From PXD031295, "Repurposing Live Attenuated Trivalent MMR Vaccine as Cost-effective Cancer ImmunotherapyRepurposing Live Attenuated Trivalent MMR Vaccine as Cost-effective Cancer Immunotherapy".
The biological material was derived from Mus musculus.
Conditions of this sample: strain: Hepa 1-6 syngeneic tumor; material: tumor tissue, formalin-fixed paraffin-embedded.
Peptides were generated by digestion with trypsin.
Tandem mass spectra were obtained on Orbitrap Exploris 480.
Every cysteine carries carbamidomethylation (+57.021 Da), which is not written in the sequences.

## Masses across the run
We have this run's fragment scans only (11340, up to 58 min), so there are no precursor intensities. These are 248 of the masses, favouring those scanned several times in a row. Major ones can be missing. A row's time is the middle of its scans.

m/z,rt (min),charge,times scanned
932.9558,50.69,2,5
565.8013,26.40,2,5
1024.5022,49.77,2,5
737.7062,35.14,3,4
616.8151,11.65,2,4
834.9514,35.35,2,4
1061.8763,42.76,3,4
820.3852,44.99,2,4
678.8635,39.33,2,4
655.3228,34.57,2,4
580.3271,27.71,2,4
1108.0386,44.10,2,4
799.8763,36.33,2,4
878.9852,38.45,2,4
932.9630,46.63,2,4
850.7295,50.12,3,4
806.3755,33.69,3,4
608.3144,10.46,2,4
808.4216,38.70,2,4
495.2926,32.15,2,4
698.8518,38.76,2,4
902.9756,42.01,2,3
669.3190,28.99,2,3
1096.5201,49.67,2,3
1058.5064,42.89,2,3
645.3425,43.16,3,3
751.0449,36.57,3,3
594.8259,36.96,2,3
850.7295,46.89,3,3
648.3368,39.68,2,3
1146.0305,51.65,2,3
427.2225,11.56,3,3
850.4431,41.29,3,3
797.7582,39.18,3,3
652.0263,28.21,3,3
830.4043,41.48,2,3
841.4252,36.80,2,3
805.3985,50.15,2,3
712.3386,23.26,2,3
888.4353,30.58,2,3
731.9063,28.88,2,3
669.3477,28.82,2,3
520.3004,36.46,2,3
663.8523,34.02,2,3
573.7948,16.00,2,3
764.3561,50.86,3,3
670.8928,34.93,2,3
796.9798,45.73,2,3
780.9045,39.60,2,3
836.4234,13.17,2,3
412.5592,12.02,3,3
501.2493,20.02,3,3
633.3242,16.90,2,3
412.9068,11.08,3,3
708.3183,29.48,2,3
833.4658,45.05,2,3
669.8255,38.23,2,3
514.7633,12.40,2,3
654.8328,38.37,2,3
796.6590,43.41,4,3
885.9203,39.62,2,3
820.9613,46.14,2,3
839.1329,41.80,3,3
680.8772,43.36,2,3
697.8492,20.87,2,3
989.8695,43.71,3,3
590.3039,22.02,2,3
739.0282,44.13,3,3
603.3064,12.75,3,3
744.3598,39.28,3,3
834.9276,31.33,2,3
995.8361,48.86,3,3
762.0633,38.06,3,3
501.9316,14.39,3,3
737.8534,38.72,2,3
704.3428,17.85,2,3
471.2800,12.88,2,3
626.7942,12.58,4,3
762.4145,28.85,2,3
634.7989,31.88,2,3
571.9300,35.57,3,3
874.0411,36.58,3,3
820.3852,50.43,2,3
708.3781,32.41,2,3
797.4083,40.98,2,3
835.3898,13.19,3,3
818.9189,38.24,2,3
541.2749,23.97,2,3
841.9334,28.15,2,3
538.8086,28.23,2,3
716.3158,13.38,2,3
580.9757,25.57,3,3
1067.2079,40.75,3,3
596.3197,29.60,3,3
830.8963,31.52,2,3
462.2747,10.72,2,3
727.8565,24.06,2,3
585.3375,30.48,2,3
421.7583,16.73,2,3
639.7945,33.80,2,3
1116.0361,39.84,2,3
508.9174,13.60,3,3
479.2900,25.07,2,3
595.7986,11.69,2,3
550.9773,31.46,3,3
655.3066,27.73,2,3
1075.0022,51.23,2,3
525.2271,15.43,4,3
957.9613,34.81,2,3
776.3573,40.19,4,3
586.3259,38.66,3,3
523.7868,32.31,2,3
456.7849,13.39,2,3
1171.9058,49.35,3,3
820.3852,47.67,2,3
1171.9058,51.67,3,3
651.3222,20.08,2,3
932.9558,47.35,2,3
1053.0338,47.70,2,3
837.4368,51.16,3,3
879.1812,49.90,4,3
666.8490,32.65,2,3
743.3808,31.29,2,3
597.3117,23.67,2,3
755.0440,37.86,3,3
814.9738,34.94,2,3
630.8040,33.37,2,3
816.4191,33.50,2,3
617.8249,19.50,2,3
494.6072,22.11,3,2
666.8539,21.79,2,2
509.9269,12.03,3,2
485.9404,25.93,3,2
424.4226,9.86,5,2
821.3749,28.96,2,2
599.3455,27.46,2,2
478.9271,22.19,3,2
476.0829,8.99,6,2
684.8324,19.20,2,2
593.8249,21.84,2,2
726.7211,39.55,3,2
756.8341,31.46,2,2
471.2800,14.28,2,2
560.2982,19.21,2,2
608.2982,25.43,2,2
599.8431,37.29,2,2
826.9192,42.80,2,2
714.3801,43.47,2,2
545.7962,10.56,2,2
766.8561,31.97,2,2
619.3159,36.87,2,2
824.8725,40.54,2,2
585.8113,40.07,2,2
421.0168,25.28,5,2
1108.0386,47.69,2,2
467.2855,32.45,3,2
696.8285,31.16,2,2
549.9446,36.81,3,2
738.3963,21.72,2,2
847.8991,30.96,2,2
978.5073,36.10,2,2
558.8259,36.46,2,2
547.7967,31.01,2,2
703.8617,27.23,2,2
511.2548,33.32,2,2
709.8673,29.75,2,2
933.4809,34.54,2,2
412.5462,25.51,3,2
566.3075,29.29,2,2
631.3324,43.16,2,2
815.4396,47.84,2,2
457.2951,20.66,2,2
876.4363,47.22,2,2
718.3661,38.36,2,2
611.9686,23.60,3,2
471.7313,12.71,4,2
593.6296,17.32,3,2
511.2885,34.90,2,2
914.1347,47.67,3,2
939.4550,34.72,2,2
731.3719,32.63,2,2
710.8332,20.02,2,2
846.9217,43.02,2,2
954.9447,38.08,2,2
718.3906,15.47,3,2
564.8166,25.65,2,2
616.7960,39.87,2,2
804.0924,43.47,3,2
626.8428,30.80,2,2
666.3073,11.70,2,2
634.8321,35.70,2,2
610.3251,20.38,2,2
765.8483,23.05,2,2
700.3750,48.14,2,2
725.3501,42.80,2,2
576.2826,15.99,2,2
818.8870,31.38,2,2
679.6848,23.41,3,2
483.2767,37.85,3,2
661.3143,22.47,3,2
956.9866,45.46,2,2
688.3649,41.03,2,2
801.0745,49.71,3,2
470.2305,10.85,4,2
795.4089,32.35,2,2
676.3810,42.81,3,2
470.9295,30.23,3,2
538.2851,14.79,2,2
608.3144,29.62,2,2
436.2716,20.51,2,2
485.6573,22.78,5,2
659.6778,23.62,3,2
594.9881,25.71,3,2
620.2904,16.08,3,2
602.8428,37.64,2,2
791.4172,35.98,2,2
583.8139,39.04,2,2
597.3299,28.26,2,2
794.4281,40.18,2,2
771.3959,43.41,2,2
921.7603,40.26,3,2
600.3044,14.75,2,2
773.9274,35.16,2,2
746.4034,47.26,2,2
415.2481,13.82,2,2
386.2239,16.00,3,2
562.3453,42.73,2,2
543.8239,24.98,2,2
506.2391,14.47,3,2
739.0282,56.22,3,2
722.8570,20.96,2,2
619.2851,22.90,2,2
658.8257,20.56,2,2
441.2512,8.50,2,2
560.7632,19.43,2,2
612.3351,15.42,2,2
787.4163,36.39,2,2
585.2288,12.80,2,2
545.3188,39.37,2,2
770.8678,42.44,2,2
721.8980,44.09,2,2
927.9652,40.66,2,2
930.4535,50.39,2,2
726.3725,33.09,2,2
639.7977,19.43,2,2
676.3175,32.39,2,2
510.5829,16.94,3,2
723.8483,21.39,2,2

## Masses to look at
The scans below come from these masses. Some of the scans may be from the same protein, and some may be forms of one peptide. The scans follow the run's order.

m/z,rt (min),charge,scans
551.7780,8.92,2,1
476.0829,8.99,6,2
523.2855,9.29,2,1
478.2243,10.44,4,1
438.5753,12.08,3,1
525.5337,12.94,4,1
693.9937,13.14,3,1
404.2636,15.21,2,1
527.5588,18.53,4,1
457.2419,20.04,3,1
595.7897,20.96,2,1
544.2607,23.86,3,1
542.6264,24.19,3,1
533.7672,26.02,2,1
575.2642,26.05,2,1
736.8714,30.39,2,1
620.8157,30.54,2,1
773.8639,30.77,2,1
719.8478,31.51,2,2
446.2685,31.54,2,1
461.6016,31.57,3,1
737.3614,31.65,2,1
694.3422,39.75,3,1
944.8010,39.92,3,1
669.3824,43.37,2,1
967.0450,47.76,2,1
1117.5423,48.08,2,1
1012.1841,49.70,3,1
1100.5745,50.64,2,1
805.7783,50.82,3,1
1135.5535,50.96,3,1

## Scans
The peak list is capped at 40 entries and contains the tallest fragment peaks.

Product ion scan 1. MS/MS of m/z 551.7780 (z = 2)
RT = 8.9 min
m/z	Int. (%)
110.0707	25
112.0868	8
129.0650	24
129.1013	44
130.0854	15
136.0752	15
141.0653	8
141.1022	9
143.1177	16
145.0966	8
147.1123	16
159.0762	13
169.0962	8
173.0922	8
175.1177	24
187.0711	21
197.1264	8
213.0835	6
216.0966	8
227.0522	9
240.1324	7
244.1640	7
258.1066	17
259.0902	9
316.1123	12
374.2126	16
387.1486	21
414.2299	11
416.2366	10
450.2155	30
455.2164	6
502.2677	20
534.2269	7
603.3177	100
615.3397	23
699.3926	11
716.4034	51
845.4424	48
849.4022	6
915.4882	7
Proposed peptide: AGEEITQAQR
Certainty: confident, 99%
Other contenders: n/a
Protein: Neutrophil cytosol factor 1 (Ncf1, Q09014)
Assigned peaks:
112.0868  imm(R-NH3)
129.0650  b2
159.0762  GE-CO internal
175.1177  y1
187.0711  GE internal
258.1066  b3
259.0902  EE internal
316.1123  GEE internal
374.2126  y3
387.1486  b4
414.2299  ITQA internal
502.2677  y4
603.3177  y5
716.4034  y6
845.4424  y7

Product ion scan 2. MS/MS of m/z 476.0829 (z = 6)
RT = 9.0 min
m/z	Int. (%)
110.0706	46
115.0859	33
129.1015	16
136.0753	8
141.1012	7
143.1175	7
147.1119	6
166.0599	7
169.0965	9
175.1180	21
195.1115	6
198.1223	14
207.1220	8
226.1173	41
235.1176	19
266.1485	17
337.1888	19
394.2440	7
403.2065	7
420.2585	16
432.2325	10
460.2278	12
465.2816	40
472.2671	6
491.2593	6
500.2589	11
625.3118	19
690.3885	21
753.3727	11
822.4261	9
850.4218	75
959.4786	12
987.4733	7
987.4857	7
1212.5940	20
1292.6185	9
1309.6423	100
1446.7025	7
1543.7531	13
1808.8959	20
Proposed peptide: KPPAAPQQPQPPAPHPPQHPQNQAHR
Certainty: confident, 99%
Other contenders: n/a
Protein: Cytoskeleton-associated protein 4 (Ckap4, Q8BMK4)
Assigned peaks:
110.0706  imm(H)
141.1012  PA-CO internal
169.0965  PA internal
175.1180  y1
195.1115  PP internal
198.1223  PQ-CO internal
207.1220  PH-CO internal
226.1173  PQ internal
235.1176  PH internal
266.1485  PPA internal
337.1888  b7-NH3^2+
394.2440  b4
403.2065  PAPH internal
460.2278  HPPQ internal
465.2816  b5
491.2593  PQPPA internal
500.2589  PPAPH internal
625.3118  y5
690.3885  b7
753.3727  y6
850.4218  y7
987.4857  y8
1212.5940  y10
1292.6185  y11-NH3
1309.6423  y11
1446.7025  y12
1543.7531  y13
1808.8959  y16

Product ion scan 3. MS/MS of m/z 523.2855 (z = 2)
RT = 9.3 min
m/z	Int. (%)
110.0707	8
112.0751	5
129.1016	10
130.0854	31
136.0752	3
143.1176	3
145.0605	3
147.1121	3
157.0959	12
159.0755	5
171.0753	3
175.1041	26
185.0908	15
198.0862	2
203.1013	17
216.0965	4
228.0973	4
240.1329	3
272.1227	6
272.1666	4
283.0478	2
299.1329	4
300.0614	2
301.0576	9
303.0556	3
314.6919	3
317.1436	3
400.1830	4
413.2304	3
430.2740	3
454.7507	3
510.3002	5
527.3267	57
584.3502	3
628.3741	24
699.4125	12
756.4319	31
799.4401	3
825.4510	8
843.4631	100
Proposed peptide: TTSGATPAAIR
Certainty: confident, 99%
Other contenders: n/a
Protein: Macrophage-capping protein (Capg, Q99LB4)
Assigned peaks:
145.0605  SG internal
175.1041  a2
185.0908  b2-H2O
198.0862  SGA-H2O internal
203.1013  b2
216.0965  SGA internal
240.1329  PAA internal
272.1227  b3-H2O
314.6919  y6^2+
317.1436  TSGA internal
400.1830  b5-H2O
413.2304  y9-H2O^2+
430.2740  y4
510.3002  y5-NH3
527.3267  y5
628.3741  y6
699.4125  y7
756.4319  y8
825.4510  y9-H2O
843.4631  y9

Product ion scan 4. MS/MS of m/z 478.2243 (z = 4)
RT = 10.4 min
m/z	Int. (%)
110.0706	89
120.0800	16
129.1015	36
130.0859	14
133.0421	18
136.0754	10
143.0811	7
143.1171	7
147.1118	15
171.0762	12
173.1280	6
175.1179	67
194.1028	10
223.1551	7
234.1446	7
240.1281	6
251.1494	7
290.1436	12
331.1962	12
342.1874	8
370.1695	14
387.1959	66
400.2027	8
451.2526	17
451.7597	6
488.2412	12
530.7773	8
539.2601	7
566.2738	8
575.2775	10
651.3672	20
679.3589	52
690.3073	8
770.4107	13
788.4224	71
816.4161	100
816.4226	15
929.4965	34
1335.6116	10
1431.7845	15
Proposed peptide: RGQHSLHLMCDSTPDR
Certainty: confident, 99%
Other contenders: n/a
Protein: Integrin alpha-X (Itgax, Q9QXH4)
Assigned peaks:
110.0706  imm(H)
133.0421  imm(C(cam))
175.1179  y1
194.1028  y3^2+
223.1551  LH-CO internal
240.1281  b4^2+
251.1494  LH internal
290.1436  y2
342.1874  b3
370.1695  y3-NH3
387.1959  y3
400.2027  b7-NH3^2+
488.2412  y4
530.7773  b9^2+
566.2738  b5
575.2775  y5
651.3672  a6
679.3589  b6
690.3073  y6
788.4224  a7
816.4226  b7
929.4965  b8
1335.6116  b11

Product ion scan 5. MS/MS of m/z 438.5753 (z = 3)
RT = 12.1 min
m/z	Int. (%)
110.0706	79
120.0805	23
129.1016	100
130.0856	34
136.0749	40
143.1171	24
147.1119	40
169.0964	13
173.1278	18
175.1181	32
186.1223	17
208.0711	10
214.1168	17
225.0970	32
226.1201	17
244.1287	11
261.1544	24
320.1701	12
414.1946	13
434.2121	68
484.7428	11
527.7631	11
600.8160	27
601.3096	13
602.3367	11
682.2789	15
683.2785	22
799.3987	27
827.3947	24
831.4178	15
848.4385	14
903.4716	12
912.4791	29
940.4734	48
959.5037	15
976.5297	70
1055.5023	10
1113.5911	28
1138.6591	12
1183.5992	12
Proposed peptide: ISHYRPWINK
Certainty: confident, 99%
Other contenders: n/a
Protein: Chymase (Cma1, P21844)
Assigned peaks:
110.0706  imm(H)
129.1016  y1-H2O
130.0856  y1-NH3
136.0749  imm(Y)
147.1119  y1
173.1278  a2
225.0970  SH internal
244.1287  y2-NH3
261.1544  y2
320.1701  b3-H2O
600.8160  y9^2+
912.4791  a7
940.4734  b7
959.5037  y7-NH3
976.5297  y7
1113.5911  y8
1183.5992  y9-NH3

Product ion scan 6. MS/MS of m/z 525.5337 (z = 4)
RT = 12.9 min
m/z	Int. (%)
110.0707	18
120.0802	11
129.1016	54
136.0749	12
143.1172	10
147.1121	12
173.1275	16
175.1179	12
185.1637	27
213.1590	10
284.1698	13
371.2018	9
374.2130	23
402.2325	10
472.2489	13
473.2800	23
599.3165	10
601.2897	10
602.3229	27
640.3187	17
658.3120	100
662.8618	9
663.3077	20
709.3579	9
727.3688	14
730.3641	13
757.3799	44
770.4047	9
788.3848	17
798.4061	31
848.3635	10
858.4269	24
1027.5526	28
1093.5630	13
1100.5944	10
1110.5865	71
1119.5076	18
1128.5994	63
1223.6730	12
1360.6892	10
Proposed peptide: KGTKPPSPYATITVGETSHK
Certainty: confident, 99%
Other contenders: n/a
Protein: Extended synaptotagmin-1 (Esyt1, Q3U7R1)
Assigned peaks:
110.0707  imm(H)
129.1016  y1-H2O
136.0749  imm(Y)
147.1121  y1
284.1698  y2
371.2018  y3
472.2489  y4
601.2897  y5
658.3120  y6
662.8618  b13-H2O^2+
757.3799  y7
858.4269  y8
1027.5526  b10
1110.5865  b11-H2O
1128.5994  b11
1223.6730  b12-H2O

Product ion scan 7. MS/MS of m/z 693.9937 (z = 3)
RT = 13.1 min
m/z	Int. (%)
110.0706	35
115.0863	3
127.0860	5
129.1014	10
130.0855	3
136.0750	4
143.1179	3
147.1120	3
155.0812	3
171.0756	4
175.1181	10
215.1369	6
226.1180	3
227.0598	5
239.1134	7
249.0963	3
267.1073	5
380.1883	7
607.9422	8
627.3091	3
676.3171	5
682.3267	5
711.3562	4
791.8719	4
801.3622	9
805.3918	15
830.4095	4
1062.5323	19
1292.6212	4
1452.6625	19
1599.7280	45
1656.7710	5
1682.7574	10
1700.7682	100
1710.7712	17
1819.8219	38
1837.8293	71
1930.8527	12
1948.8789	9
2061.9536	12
Proposed peptide: LEHTFCTETRPYNQGAR
Certainty: confident, 99%
Other contenders: n/a
Protein: Methylthioribose-1-phosphate isomerase (Mri1, Q9CQT1)
Assigned peaks:
110.0706  imm(H)
136.0750  imm(Y)
175.1181  y1
215.1369  a2
239.1134  HT internal
249.0963  EH-H2O internal
267.1073  EH internal
380.1883  b3
805.3918  y7
1062.5323  y9
1292.6212  y11
1452.6625  y12
1599.7280  y13
1682.7574  y14-H2O
1700.7682  y14
1819.8219  y15-H2O
1837.8293  y15
1948.8789  y16-H2O

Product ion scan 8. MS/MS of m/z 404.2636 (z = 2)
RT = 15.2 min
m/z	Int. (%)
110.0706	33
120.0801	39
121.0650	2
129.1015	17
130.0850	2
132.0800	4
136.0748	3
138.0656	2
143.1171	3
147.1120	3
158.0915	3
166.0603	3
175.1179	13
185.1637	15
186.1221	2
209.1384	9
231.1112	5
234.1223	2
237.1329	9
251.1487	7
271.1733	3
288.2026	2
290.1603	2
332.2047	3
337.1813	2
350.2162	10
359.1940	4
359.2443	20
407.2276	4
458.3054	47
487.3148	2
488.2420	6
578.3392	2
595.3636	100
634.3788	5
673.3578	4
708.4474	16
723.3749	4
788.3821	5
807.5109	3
Proposed peptide: HVLLGLR
Certainty: probable, 85%
Other contenders: n/a
Protein: FERM domain-containing protein 8 (Frmd8, Q3UFK8)
Assigned peaks:
110.0706  imm(H)
158.0915  y1-NH3
175.1179  y1
209.1384  a2
237.1329  b2
271.1733  y2-NH3
288.2026  y2
332.2047  b3-H2O
350.2162  b3
458.3054  y4
807.5109  prec

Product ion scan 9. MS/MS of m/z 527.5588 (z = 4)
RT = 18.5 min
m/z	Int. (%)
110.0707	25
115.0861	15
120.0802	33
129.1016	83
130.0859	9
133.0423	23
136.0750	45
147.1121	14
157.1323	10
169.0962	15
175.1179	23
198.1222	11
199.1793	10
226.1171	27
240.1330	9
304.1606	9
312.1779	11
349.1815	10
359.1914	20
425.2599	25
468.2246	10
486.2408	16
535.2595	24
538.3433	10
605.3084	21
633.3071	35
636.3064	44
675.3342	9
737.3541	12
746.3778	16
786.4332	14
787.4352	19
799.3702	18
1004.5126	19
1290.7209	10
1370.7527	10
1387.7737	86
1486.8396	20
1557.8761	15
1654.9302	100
Proposed peptide: VKPQPAVPPRPSSDLILHR
Certainty: confident, 99%
Other contenders: n/a
Protein: Neutrophil cytosol factor 1 (Ncf1, Q09014)
Assigned peaks:
110.0707  imm(H)
175.1179  y1
312.1779  y2
425.2599  y3
538.3433  y4
1290.7209  y11
1370.7527  y12-NH3
1387.7737  y12
1486.8396  y13
1557.8761  y14
1654.9302  y15

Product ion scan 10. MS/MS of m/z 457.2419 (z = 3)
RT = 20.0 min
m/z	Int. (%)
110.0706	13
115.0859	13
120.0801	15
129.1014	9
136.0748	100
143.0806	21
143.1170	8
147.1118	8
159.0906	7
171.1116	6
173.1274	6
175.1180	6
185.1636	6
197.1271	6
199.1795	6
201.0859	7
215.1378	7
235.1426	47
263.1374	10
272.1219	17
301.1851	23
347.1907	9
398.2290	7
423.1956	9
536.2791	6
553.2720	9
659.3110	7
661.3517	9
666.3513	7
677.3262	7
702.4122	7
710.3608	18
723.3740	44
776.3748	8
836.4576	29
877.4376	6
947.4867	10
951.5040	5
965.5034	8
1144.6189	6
Proposed peptide: YVAAELGLDHPGK
Certainty: confident, 99%
Other contenders: n/a
Protein: Uridine phosphorylase 1 (Upp1, P52624)
Assigned peaks:
110.0706  imm(H)
115.0859  AA-CO internal
129.1014  y1-H2O
136.0748  imm(Y)
143.0806  AA internal
143.1170  VA-CO internal
147.1118  y1
171.1116  VA internal
201.0859  AE internal
235.1426  a2
263.1374  b2
272.1219  AAE internal
301.1851  y3
423.1956  GLDH internal
553.2720  y5
666.3513  y6
723.3740  y7
836.4576  y8
947.4867  y9-H2O
965.5034  y9

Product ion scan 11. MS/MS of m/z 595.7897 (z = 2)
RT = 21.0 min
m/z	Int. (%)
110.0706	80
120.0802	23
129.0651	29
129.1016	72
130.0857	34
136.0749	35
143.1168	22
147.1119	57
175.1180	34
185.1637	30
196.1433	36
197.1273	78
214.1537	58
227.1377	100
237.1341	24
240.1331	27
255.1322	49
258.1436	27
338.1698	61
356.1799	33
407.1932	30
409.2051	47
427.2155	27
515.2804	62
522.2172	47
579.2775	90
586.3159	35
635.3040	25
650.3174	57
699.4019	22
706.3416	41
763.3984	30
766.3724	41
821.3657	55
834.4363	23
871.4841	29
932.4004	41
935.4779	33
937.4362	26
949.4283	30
Proposed peptide: QIQDAIDMEK
Certainty: confident, 99%
Other contenders: n/a
Protein: ATP synthase peripheral stalk subunit b, mitochondrial (Atp5pb, Q9CQQ7)
Assigned peaks:
129.1016  y1-H2O
130.0857  y1-NH3
147.1119  y1
214.1537  a2
258.1436  y2-H2O
407.1932  y3
522.2172  y4
635.3040  y5
706.3416  y6
766.3724  b7-H2O
821.3657  y7
932.4004  y8-NH3
949.4283  y8

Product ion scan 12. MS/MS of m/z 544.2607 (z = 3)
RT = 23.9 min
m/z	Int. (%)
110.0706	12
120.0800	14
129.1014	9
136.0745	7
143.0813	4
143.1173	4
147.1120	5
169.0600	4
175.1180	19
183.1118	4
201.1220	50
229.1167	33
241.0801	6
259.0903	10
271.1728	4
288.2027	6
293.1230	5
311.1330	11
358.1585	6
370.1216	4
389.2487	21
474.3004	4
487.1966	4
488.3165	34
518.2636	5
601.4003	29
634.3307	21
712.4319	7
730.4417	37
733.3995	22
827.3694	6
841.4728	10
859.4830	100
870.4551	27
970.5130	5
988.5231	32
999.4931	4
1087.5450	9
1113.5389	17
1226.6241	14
Proposed peptide: EGSMLNEHVCSVIR
Certainty: confident, 99%
Other contenders: n/a
Protein: Alpha-fetoprotein (Afp, P02772)
Assigned peaks:
110.0706  imm(H)
169.0600  b2-H2O
175.1180  y1
271.1728  y2-NH3
288.2027  y2
474.3004  y4
634.3307  y5
733.3995  y6
870.4551  y7
999.4931  y8
1113.5389  y9
1226.6241  y10
Apparently also in the isolation window: VEEEIVTLR, charge 2, m/z 544.30; its peaks: b2 229.1167, b3 358.1585, y3 389.2487, y4 488.3165, y5 601.4003, y6 730.4417, y7 859.4830, y8 988.5231

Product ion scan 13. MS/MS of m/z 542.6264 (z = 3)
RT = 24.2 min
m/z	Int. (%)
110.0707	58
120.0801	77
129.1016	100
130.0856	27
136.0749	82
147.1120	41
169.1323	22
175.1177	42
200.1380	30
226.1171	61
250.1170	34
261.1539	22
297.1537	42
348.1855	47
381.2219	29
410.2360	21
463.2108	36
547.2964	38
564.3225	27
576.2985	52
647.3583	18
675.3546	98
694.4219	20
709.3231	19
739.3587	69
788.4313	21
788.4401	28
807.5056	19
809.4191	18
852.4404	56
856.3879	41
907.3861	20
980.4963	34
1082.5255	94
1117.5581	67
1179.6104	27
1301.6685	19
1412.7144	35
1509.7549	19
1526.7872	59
Proposed peptide: VPQAIHQLYLDSNK
Certainty: confident, 99%
Other contenders: n/a
Protein: Prolargin (Prelp, Q9JK53)
Assigned peaks:
110.0707  imm(H)
129.1016  y1-H2O
130.0856  y1-NH3
136.0749  imm(Y)
147.1120  y1
169.1323  a2
226.1171  PQ internal
261.1539  y2
297.1537  PQA internal
348.1855  y3
410.2360  PQAI internal
463.2108  y4
547.2964  PQAIH internal
576.2985  y5
675.3546  PQAIHQ internal
739.3587  y6
852.4404  y7
980.4963  y8
1117.5581  y9
1301.6685  y11
1412.7144  y12-NH3
1509.7549  y13-NH3
1526.7872  y13

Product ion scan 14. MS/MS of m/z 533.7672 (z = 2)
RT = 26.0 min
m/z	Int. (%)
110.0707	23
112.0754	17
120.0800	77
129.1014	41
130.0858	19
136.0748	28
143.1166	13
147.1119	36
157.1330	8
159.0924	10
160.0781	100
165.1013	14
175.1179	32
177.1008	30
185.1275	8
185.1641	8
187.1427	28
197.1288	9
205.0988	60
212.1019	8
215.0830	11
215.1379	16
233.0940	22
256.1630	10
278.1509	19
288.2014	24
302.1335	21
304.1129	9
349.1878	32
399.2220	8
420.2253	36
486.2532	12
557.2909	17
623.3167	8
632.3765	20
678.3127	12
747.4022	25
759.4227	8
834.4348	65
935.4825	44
Proposed peptide: MTSDVLAAMK
Certainty: confident, 99%
Other contenders: n/a
Protein: Alpha-fetoprotein (Afp, P02772)
Assigned peaks:
129.1014  y1-H2O
130.0858  y1-NH3
147.1119  y1
205.0988  a2
215.0830  b2-H2O
233.0940  b2
256.1630  LAA internal
278.1509  y2
302.1335  SDV internal
304.1129  TSD internal
349.1878  y3
399.2220  DVLA internal
420.2253  y4
632.3765  y6
747.4022  y7
834.4348  y8
935.4825  y9

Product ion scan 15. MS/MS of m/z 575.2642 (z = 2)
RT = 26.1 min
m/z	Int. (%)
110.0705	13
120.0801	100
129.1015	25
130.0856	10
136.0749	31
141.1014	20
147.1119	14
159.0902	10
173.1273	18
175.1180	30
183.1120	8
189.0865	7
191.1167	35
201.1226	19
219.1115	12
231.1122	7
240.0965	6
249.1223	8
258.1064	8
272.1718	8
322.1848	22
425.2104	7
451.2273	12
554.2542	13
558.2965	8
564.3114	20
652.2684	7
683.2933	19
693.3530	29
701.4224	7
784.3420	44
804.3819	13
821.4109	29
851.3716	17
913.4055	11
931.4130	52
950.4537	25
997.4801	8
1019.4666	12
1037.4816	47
Proposed peptide: AFFTEEYSR
Certainty: confident, 99%
Other contenders: n/a
Protein: Dedicator of cytokinesis protein 2 (Dock2, Q8C3J5)
Assigned peaks:
120.0801  imm(F)
136.0749  imm(Y)
175.1180  y1
191.1167  a2
219.1115  b2
231.1122  FT-H2O internal
249.1223  FT internal
425.2104  y3
554.2542  y4
683.2933  y5
784.3420  y6
913.4055  y7-H2O
931.4130  y7
Apparently also in the isolation window: LSEQELEFR, charge 2, m/z 575.79; its peaks: b2 201.1226, y2 322.1848, y3 451.2273, y4 564.3114, y5 693.3530, y6 821.4109, y7 950.4537, y8 1037.4816

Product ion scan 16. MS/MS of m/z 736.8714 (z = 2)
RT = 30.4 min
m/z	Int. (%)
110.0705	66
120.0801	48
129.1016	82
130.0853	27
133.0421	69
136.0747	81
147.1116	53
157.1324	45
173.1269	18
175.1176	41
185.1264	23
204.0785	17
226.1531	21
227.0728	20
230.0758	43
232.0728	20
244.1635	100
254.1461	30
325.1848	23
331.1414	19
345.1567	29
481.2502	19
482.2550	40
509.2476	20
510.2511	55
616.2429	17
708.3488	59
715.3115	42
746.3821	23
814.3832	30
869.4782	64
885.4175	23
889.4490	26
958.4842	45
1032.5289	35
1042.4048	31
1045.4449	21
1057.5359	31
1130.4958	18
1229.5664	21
Proposed peptide: ALCAVYEHWVPK
Certainty: confident, 99%
Other contenders: n/a
Protein: UDP-glucose 6-dehydrogenase (Ugdh, O70475)
Assigned peaks:
110.0705  imm(H)
129.1016  y1-H2O
130.0853  y1-NH3
133.0421  imm(C(cam))
136.0747  imm(Y)
147.1116  y1
157.1324  a2
185.1264  b2
226.1531  y2-H2O
244.1635  y2
331.1414  CAV internal
345.1567  b3
616.2429  YEHW internal
1057.5359  y8
1130.4958  b9
1229.5664  b10

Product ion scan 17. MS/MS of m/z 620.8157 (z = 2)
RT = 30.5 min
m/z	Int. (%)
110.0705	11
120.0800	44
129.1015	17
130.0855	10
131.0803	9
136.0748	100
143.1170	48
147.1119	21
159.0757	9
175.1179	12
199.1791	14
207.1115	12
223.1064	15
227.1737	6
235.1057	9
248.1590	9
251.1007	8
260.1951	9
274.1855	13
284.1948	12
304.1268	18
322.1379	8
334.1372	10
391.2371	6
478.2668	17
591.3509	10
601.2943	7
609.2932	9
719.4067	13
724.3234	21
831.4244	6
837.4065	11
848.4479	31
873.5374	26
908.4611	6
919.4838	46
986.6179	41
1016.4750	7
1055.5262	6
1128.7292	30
Proposed peptide: ASYAEQLSMLK
Certainty: confident, 99%
Other contenders: n/a
Protein: Nuclear mitotic apparatus protein 1 (Numa1, E9Q7G0)
Assigned peaks:
129.1015  y1-H2O
130.0855  y1-NH3
131.0803  a2
136.0748  imm(Y)
147.1119  y1
159.0757  b2
207.1115  YA-CO internal
223.1064  SY-CO internal
235.1057  YA internal
251.1007  SY internal
260.1951  y2
304.1268  b3-H2O
322.1379  b3
391.2371  y3
478.2668  y4
591.3509  y5
719.4067  y6
831.4244  y7-NH3
848.4479  y7
919.4838  y8

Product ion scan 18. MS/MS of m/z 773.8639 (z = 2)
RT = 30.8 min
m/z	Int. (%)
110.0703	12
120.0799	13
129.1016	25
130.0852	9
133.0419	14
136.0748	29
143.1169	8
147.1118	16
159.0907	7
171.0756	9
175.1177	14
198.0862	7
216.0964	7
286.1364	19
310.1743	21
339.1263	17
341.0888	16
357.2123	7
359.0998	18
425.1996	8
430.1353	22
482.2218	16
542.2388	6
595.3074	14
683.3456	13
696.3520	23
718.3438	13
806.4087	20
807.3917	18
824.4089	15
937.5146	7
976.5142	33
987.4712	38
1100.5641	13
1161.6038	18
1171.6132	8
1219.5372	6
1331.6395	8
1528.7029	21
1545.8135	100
Proposed peptide: QSCALYQTLGDYK
Certainty: confident, 99%
Other contenders: n/a
Protein: Alpha-fetoprotein (Afp, P02772)
Assigned peaks:
129.1016  y1-H2O
130.0852  y1-NH3
133.0419  imm(C(cam))
136.0748  imm(Y)
147.1118  y1
198.0862  b2-H2O
216.0964  b2
286.1364  LGD internal
310.1743  y2
359.0998  b3-NH3
425.1996  y3
430.1353  b4-NH3
482.2218  y4
542.2388  b5-H2O
595.3074  y5
696.3520  y6
824.4089  y7
987.4712  y8
1100.5641  y9
1219.5372  b11-H2O

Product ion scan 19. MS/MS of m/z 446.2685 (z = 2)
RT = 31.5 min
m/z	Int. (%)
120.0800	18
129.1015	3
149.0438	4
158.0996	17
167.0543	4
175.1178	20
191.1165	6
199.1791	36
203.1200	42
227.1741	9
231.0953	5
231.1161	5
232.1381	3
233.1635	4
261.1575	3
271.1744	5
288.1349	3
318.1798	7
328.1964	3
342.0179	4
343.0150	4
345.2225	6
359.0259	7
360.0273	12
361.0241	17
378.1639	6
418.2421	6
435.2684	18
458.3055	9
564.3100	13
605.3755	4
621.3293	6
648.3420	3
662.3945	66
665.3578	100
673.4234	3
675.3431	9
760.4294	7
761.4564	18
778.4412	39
Proposed peptide: ILTEFLR
Certainty: confident, 99%
Other contenders: n/a
Protein: Protein Niban 2 (Niban2, Q8R1F1)
Assigned peaks:
120.0800  imm(F)
175.1178  y1
199.1791  a2
227.1741  b2
231.0953  TE internal
233.1635  FL-CO internal
261.1575  FL internal
271.1744  y2-NH3
378.1639  TEF internal
418.2421  y3-NH3
435.2684  y3
564.3100  y4
665.3578  y5
760.4294  y6-H2O
778.4412  y6

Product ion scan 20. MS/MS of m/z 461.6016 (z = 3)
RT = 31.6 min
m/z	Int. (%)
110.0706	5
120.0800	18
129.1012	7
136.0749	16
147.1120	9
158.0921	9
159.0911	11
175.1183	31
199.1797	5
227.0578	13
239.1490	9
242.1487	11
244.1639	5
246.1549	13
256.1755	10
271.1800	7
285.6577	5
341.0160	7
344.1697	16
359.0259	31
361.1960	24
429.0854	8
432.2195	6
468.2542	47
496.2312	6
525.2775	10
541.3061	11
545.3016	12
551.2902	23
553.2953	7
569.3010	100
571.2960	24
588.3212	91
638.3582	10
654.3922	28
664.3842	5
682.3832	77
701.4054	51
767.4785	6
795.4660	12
Proposed peptide: VRPDTIIQVWR
Certainty: confident, 99%
Other contenders: n/a
Protein: Beta-hexosaminidase subunit alpha (Hexa, P29416)
Assigned peaks:
120.0800  b2-NH3^2+
158.0921  y1-NH3
159.0911  imm(W)
175.1183  y1
239.1490  b2-NH3
242.1487  IQ internal
256.1755  b2
344.1697  y2-NH3
361.1960  y2
468.2542  b4
541.3061  a5
551.2902  b5-H2O
569.3010  b5
571.2960  y4-NH3
588.3212  y4
654.3922  a6
682.3832  b6
701.4054  y5
767.4785  a7
795.4660  b7

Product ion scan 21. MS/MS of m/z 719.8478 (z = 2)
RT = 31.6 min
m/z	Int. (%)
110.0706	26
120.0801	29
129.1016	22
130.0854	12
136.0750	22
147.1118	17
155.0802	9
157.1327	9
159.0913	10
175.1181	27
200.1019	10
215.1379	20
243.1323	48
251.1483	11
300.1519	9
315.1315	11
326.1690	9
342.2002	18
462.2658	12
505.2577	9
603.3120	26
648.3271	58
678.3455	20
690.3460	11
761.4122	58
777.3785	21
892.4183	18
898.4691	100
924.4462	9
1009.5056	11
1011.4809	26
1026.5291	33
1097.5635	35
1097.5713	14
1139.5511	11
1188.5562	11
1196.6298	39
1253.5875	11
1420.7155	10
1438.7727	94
Proposed peptide: QADLSFSSPVEMK
Certainty: confident, 99%
Other contenders: n/a
Protein: Heterogeneous nuclear ribonucleoproteins C1/C2 (Hnrnpc, Q9Z204)
Assigned peaks:
120.0801  imm(F)
129.1016  y1-H2O
130.0854  y1-NH3
147.1118  y1
200.1019  b2
315.1315  b3
603.3120  y5
690.3460  y6
777.3785  y7
924.4462  y8
1011.4809  y9

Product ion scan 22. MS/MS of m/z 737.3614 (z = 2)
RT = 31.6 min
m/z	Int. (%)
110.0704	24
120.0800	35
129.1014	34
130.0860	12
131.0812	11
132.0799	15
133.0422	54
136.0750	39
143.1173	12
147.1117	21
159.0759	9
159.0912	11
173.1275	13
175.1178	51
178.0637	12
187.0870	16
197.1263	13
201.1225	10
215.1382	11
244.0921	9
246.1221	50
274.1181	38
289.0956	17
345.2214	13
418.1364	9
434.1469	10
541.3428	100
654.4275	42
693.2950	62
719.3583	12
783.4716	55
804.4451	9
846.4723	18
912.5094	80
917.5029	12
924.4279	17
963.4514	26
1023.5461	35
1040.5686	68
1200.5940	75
Proposed peptide: SWCQEELPVAVR
Certainty: confident, 99%
Other contenders: n/a
Protein: Stalled ribosome sensor GCN1 (Gcn1, E9PVA8)
Assigned peaks:
133.0422  imm(C(cam))
159.0912  imm(W)
175.1178  y1
197.1263  PV internal
246.1221  a2
274.1181  b2
289.0956  CQ internal
345.2214  y3
418.1364  CQE internal
434.1469  b3
541.3428  y5
654.4275  y6
783.4716  y7
912.5094  y8
1023.5461  y9-NH3
1040.5686  y9
1200.5940  y10

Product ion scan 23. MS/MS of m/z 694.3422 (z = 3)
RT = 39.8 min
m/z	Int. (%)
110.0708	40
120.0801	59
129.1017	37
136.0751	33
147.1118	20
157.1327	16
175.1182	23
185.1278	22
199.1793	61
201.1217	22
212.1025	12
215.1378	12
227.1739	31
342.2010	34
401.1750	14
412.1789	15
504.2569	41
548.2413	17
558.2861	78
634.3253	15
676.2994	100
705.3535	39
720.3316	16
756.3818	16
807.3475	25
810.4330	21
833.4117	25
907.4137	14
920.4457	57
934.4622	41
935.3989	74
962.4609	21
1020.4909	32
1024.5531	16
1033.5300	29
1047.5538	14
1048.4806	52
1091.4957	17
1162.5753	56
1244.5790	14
Proposed peptide: REDFQMQLLSQFPNAEK
Certainty: confident, 99%
Other contenders: n/a
Protein: Dedicator of cytokinesis protein 2 (Dock2, Q8C3J5)
Assigned peaks:
120.0801  imm(F)
129.1017  y1-H2O
147.1118  y1
199.1793  LL-CO internal
201.1217  LS internal
212.1025  PN internal
227.1739  LL internal
401.1750  b3
412.1789  PNAE internal
548.2413  b4
558.2861  y5
676.2994  b5
705.3535  y6
807.3475  b6
833.4117  y7
920.4457  y8
935.3989  b7
1020.4909  a8
1033.5300  y9
1048.4806  b8

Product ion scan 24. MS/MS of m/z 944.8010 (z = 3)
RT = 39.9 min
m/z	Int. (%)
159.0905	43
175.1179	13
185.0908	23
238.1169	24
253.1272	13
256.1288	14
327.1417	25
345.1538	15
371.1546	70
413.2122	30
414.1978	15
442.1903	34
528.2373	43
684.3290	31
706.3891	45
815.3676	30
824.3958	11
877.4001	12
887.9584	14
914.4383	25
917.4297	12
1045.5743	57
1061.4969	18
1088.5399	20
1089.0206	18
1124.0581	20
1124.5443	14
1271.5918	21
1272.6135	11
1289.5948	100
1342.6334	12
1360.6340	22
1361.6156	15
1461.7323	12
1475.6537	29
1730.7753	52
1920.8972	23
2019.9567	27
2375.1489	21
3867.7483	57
Proposed peptide: GTWLQAGVVSWGEGCAQPNKPGIYTR
Certainty: probable, 90%
Other contenders: n/a
Protein: Tryptase beta-2 (Tpsb2, P21845)
Assigned peaks:
159.0905  imm(W)
175.1179  y1
327.1417  b3-H2O
345.1538  b3
706.3891  y6
824.3958  y15^2+
917.4297  y16^2+
1045.5743  y9
1088.5399  y20^2+
1124.0581  y21^2+
1461.7323  y13
1920.8972  y17
2019.9567  y18
2375.1489  y22

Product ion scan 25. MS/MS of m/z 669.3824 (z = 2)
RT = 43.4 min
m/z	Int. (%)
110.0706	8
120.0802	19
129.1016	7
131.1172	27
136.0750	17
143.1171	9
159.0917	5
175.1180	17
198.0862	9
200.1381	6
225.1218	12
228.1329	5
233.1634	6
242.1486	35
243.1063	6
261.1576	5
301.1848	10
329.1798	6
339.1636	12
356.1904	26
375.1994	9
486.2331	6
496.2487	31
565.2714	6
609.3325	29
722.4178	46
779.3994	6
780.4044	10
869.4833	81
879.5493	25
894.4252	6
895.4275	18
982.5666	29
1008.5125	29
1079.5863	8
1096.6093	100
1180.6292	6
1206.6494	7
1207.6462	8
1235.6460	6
Proposed peptide: LQNLFLIGYTR
Certainty: confident, 99%
Other contenders: n/a
Protein: Alpha-fetoprotein (Afp, P02772)
Assigned peaks:
120.0802  imm(F)
136.0750  imm(Y)
175.1180  y1
200.1381  NL-CO internal
225.1218  b2-NH3
228.1329  NL internal
233.1634  LF-CO internal
242.1486  b2
243.1063  QN internal
261.1576  LF internal
339.1636  b3-NH3
356.1904  b3
375.1994  NLF internal
496.2487  y4
609.3325  y5
722.4178  y6
869.4833  y7
982.5666  y8
1079.5863  y9-NH3
1096.6093  y9
1206.6494  y10-H2O
1207.6462  y10-NH3

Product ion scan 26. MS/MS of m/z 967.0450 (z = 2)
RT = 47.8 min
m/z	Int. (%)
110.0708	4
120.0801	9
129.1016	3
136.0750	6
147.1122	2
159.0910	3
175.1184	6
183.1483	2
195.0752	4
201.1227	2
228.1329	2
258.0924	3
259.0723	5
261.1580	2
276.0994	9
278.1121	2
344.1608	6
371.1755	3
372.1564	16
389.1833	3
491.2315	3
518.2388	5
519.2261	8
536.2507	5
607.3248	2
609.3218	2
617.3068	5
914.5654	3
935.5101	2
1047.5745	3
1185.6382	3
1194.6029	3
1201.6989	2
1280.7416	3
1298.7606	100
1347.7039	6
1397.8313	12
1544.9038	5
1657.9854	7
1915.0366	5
Proposed peptide: QM(ox)IFVPSSIALLTVLER
Certainty: probable, 90%
Other contenders: n/a
Protein: Estradiol 17-beta-dehydrogenase 11 (Hsd17b11, Q9EQ06)
Assigned peaks:
120.0801  imm(F)
175.1184  y1
201.1227  SI internal
258.0924  b2-H2O
259.0723  b2-NH3
261.1580  IF internal
276.0994  b2
371.1755  b3-H2O
372.1564  b3-NH3
389.1833  b3
518.2388  b4-H2O
519.2261  b4-NH3
536.2507  b4
617.3068  b5-H2O
914.5654  y8
1185.6382  b11-H2O
1201.6989  y11
1280.7416  y12-H2O
1298.7606  y12
1397.8313  y13
1544.9038  y14
1657.9854  y15

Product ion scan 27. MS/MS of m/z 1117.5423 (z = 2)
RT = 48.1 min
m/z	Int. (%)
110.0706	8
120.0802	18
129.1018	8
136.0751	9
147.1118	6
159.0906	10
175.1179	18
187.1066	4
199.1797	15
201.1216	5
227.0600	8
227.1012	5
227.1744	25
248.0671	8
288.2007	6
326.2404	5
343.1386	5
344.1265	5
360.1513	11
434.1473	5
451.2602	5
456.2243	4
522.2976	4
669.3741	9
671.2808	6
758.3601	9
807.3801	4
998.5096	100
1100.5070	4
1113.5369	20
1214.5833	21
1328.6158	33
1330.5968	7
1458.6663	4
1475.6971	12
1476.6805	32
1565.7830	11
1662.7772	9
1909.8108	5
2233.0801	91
Proposed peptide: LLVSCWFNTDPTMFAYLR
Certainty: confident, 99%
Other contenders: n/a
Protein: 5'-3' exonuclease PLD4 (Pld4, Q8BG07)
Assigned peaks:
120.0802  imm(F)
136.0751  imm(Y)
159.0906  imm(W)
175.1179  y1
187.1066  VS internal
199.1797  a2
227.1744  b2
248.0671  SC internal
288.2007  y2
326.2404  b3
434.1473  SCW internal
451.2602  y3
522.2976  y4
669.3741  y5
998.5096  y8
1113.5369  y9
1214.5833  y10
1328.6158  y11
1458.6663  y12-NH3
1475.6971  y12

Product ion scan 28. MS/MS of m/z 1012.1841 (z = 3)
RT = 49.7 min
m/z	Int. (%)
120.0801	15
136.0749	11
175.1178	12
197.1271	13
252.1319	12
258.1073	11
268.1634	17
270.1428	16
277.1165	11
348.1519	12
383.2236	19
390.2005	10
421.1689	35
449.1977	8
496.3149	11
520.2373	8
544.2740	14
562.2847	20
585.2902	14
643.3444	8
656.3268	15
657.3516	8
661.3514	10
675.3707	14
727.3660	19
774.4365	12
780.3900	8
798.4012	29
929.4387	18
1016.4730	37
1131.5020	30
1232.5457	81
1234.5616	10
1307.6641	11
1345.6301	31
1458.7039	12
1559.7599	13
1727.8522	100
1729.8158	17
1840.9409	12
Proposed peptide: LTAFELVYEQIPATLITDSMAAAAMAHR
Certainty: confident, 99%
Other contenders: n/a
Protein: Methylthioribose-1-phosphate isomerase (Mri1, Q9CQT1)
Assigned peaks:
120.0801  imm(F)
136.0749  imm(Y)
175.1178  y1
197.1271  b2-H2O
252.1319  PAT-H2O internal
258.1073  EQ internal
268.1634  b3-H2O
270.1428  PAT internal
277.1165  FE internal
348.1519  AFE internal
390.2005  FEL internal
421.1689  YEQ internal
449.1977  TAFE internal
496.3149  PATLI internal
520.2373  VYEQ internal
544.2740  b5-H2O
562.2847  b5
585.2902  y5
656.3268  y6
657.3516  b6-H2O
675.3707  b6
727.3660  y7
774.4365  b7
780.3900  y15^2+
798.4012  y8
929.4387  y9
1016.4730  y10
1131.5020  y11
1232.5457  y12
1345.6301  y13
1458.7039  y14
1559.7599  y15
1727.8522  y17
1840.9409  y18

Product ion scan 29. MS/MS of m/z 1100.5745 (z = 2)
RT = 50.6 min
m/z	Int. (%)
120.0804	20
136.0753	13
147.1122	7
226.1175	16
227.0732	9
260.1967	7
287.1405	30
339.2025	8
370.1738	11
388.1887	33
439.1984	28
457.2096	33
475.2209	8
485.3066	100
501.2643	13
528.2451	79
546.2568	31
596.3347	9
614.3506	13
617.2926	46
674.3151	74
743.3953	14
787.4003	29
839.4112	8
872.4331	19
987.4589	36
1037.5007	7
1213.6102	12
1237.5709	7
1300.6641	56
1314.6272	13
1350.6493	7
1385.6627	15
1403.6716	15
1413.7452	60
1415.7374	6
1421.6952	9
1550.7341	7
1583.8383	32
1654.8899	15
Proposed peptide: (ac)-MITSAAGIISLLDEEEPQLK
Certainty: confident, 99%
Other contenders: n/a
Protein: 26S proteasome non-ATPase regulatory subunit 1 (Psmd1, Q3TXS7)
Assigned peaks:
147.1122  y1
226.1175  PQ internal
260.1967  y2
287.1405  b2
339.2025  PQL internal
370.1738  b3-H2O
388.1887  b3
457.2096  b4-H2O
475.2209  b4
485.3066  y4
528.2451  b5-H2O
546.2568  b5
596.3347  y5-H2O
614.3506  y5
617.2926  b6
674.3151  b7
743.3953  y6
787.4003  b8
872.4331  y7
987.4589  y8
1300.6641  y11
1413.7452  y12
1583.8383  y14
1654.8899  y15

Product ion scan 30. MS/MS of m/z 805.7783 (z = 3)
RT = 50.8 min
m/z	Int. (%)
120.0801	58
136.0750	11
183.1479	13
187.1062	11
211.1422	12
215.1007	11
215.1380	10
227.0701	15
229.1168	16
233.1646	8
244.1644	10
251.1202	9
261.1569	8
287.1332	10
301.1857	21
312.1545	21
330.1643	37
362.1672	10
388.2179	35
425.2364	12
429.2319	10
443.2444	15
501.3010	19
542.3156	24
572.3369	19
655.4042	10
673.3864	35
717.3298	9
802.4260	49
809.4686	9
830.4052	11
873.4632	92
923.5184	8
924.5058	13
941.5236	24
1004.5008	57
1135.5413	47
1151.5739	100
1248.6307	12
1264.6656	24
Proposed peptide: LDTLVLTANPLIFMAETALSGPK
Certainty: confident, 99%
Other contenders: n/a
Protein: CD180 antigen (Cd180, Q62192)
Assigned peaks:
120.0801  imm(F)
183.1479  PL-CO internal
211.1422  PL internal
215.1380  TL internal
229.1168  b2
233.1646  IF-CO internal
244.1644  y2
261.1569  IF internal
287.1332  TAN internal
301.1857  y3
312.1545  b3-H2O
330.1643  b3
388.2179  y4
425.2364  b4-H2O
429.2319  DTLV internal
443.2444  b4
501.3010  y5
542.3156  b5
572.3369  y6
655.4042  b6
673.3864  y7
802.4260  y8
809.4686  b8-H2O
873.4632  y9
923.5184  b9-H2O
924.5058  b9-NH3
941.5236  b9
1004.5008  y10
1151.5739  y11
1264.6656  y12

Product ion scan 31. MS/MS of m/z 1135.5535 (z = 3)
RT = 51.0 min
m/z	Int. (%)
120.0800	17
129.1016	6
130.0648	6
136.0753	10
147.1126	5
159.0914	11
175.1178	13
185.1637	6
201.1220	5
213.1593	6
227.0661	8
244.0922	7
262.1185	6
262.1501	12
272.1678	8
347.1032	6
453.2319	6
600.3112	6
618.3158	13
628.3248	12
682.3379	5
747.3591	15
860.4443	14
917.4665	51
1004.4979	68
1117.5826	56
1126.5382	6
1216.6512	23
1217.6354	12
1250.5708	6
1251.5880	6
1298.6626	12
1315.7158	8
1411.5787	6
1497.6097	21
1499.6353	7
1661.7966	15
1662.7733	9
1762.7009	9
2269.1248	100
Proposed peptide: QDLSAIAQTLQEWCVGCEVVLSGIEEQVSR
Certainty: probable, 90%
Other contenders: n/a
Protein: COP9 signalosome complex subunit 7a (Cops7a, Q9CZ04)
Assigned peaks:
159.0914  imm(W)
175.1178  y1
185.1637  VL-CO internal
201.1220  LS internal
213.1593  VL internal
227.0661  b2-NH3
244.0922  b2
262.1501  y2
347.1032  GCE internal
600.3112  y5-H2O
618.3158  y5
628.3248  b6
682.3379  b7-NH3
747.3591  y6
860.4443  y7
917.4665  y8
1004.4979  y9
1117.5826  y10
1216.6512  y11
1298.6626  b12
1315.7158  y12
1661.7966  y15

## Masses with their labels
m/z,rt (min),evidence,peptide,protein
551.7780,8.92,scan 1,AGEEITQAQR,Ncf1
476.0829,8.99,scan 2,KPPAAPQQPQPPAPHPPQHPQNQAHR,Ckap4
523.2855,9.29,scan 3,TTSGATPAAIR,Capg
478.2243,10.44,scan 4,RGQHSLHLMCDSTPDR,Itgax
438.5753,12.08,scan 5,ISHYRPWINK,Cma1
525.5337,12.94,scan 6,KGTKPPSPYATITVGETSHK,Esyt1
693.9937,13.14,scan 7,LEHTFCTETRPYNQGAR,Mri1
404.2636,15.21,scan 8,HVLLGLR,Frmd8
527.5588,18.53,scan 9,VKPQPAVPPRPSSDLILHR,Ncf1
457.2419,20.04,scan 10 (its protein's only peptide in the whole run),YVAAELGLDHPGK,Upp1 (rests on one peptide)
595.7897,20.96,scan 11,QIQDAIDMEK,Atp5pb
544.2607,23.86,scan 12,EGSMLNEHVCSVIR,Afp
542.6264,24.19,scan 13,VPQAIHQLYLDSNK,Prelp
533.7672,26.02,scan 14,MTSDVLAAMK,Afp
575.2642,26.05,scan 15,AFFTEEYSR,Dock2
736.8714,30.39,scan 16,ALCAVYEHWVPK,Ugdh
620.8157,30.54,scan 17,ASYAEQLSMLK,Numa1
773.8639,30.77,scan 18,QSCALYQTLGDYK,Afp
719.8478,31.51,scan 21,QADLSFSSPVEMK,Hnrnpc
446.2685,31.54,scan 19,ILTEFLR,Niban2
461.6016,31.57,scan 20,VRPDTIIQVWR,Hexa
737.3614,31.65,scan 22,SWCQEELPVAVR,Gcn1
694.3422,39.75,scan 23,REDFQMQLLSQFPNAEK,Dock2
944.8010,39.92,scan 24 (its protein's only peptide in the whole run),GTWLQAGVVSWGEGCAQPNKPGIYTR,Tpsb2 (rests on one peptide)
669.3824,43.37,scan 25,LQNLFLIGYTR,Afp
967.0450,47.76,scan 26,QM(ox)IFVPSSIALLTVLER,Hsd17b11
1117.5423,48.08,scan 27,LLVSCWFNTDPTMFAYLR,Pld4
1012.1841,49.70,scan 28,LTAFELVYEQIPATLITDSMAAAAMAHR,Mri1
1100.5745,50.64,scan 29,(ac)-MITSAAGIISLLDEEEPQLK,Psmd1
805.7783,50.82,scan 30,LDTLVLTANPLIFMAETALSGPK,Cd180
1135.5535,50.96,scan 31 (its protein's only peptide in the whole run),QDLSAIAQTLQEWCVGCEVVLSGIEEQVSR,Cops7a (rests on one peptide)

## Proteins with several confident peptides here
- Scans 1 and 9: 2 peptides of Neutrophil cytosol factor 1 (Ncf1, Q09014). These scans cover residues 283-292 and 359-377 of its 390 residues.
- Scans 7 and 28: 2 peptides of Methylthioribose-1-phosphate isomerase (Mri1, Q9CQT1). These scans cover residues 194-238 of its 369 residues.
- Scans 12, 14, 18 and 25: 4 peptides of Alpha-fetoprotein (Afp, P02772). These scans cover residues 66-75, 211-224 and 410-433 of its 605 residues.
- Scans 15 and 23: 2 peptides of Dedicator of cytokinesis protein 2 (Dock2, Q8C3J5). These scans cover residues 1370-1386 and 1548-1556 of its 1828 residues.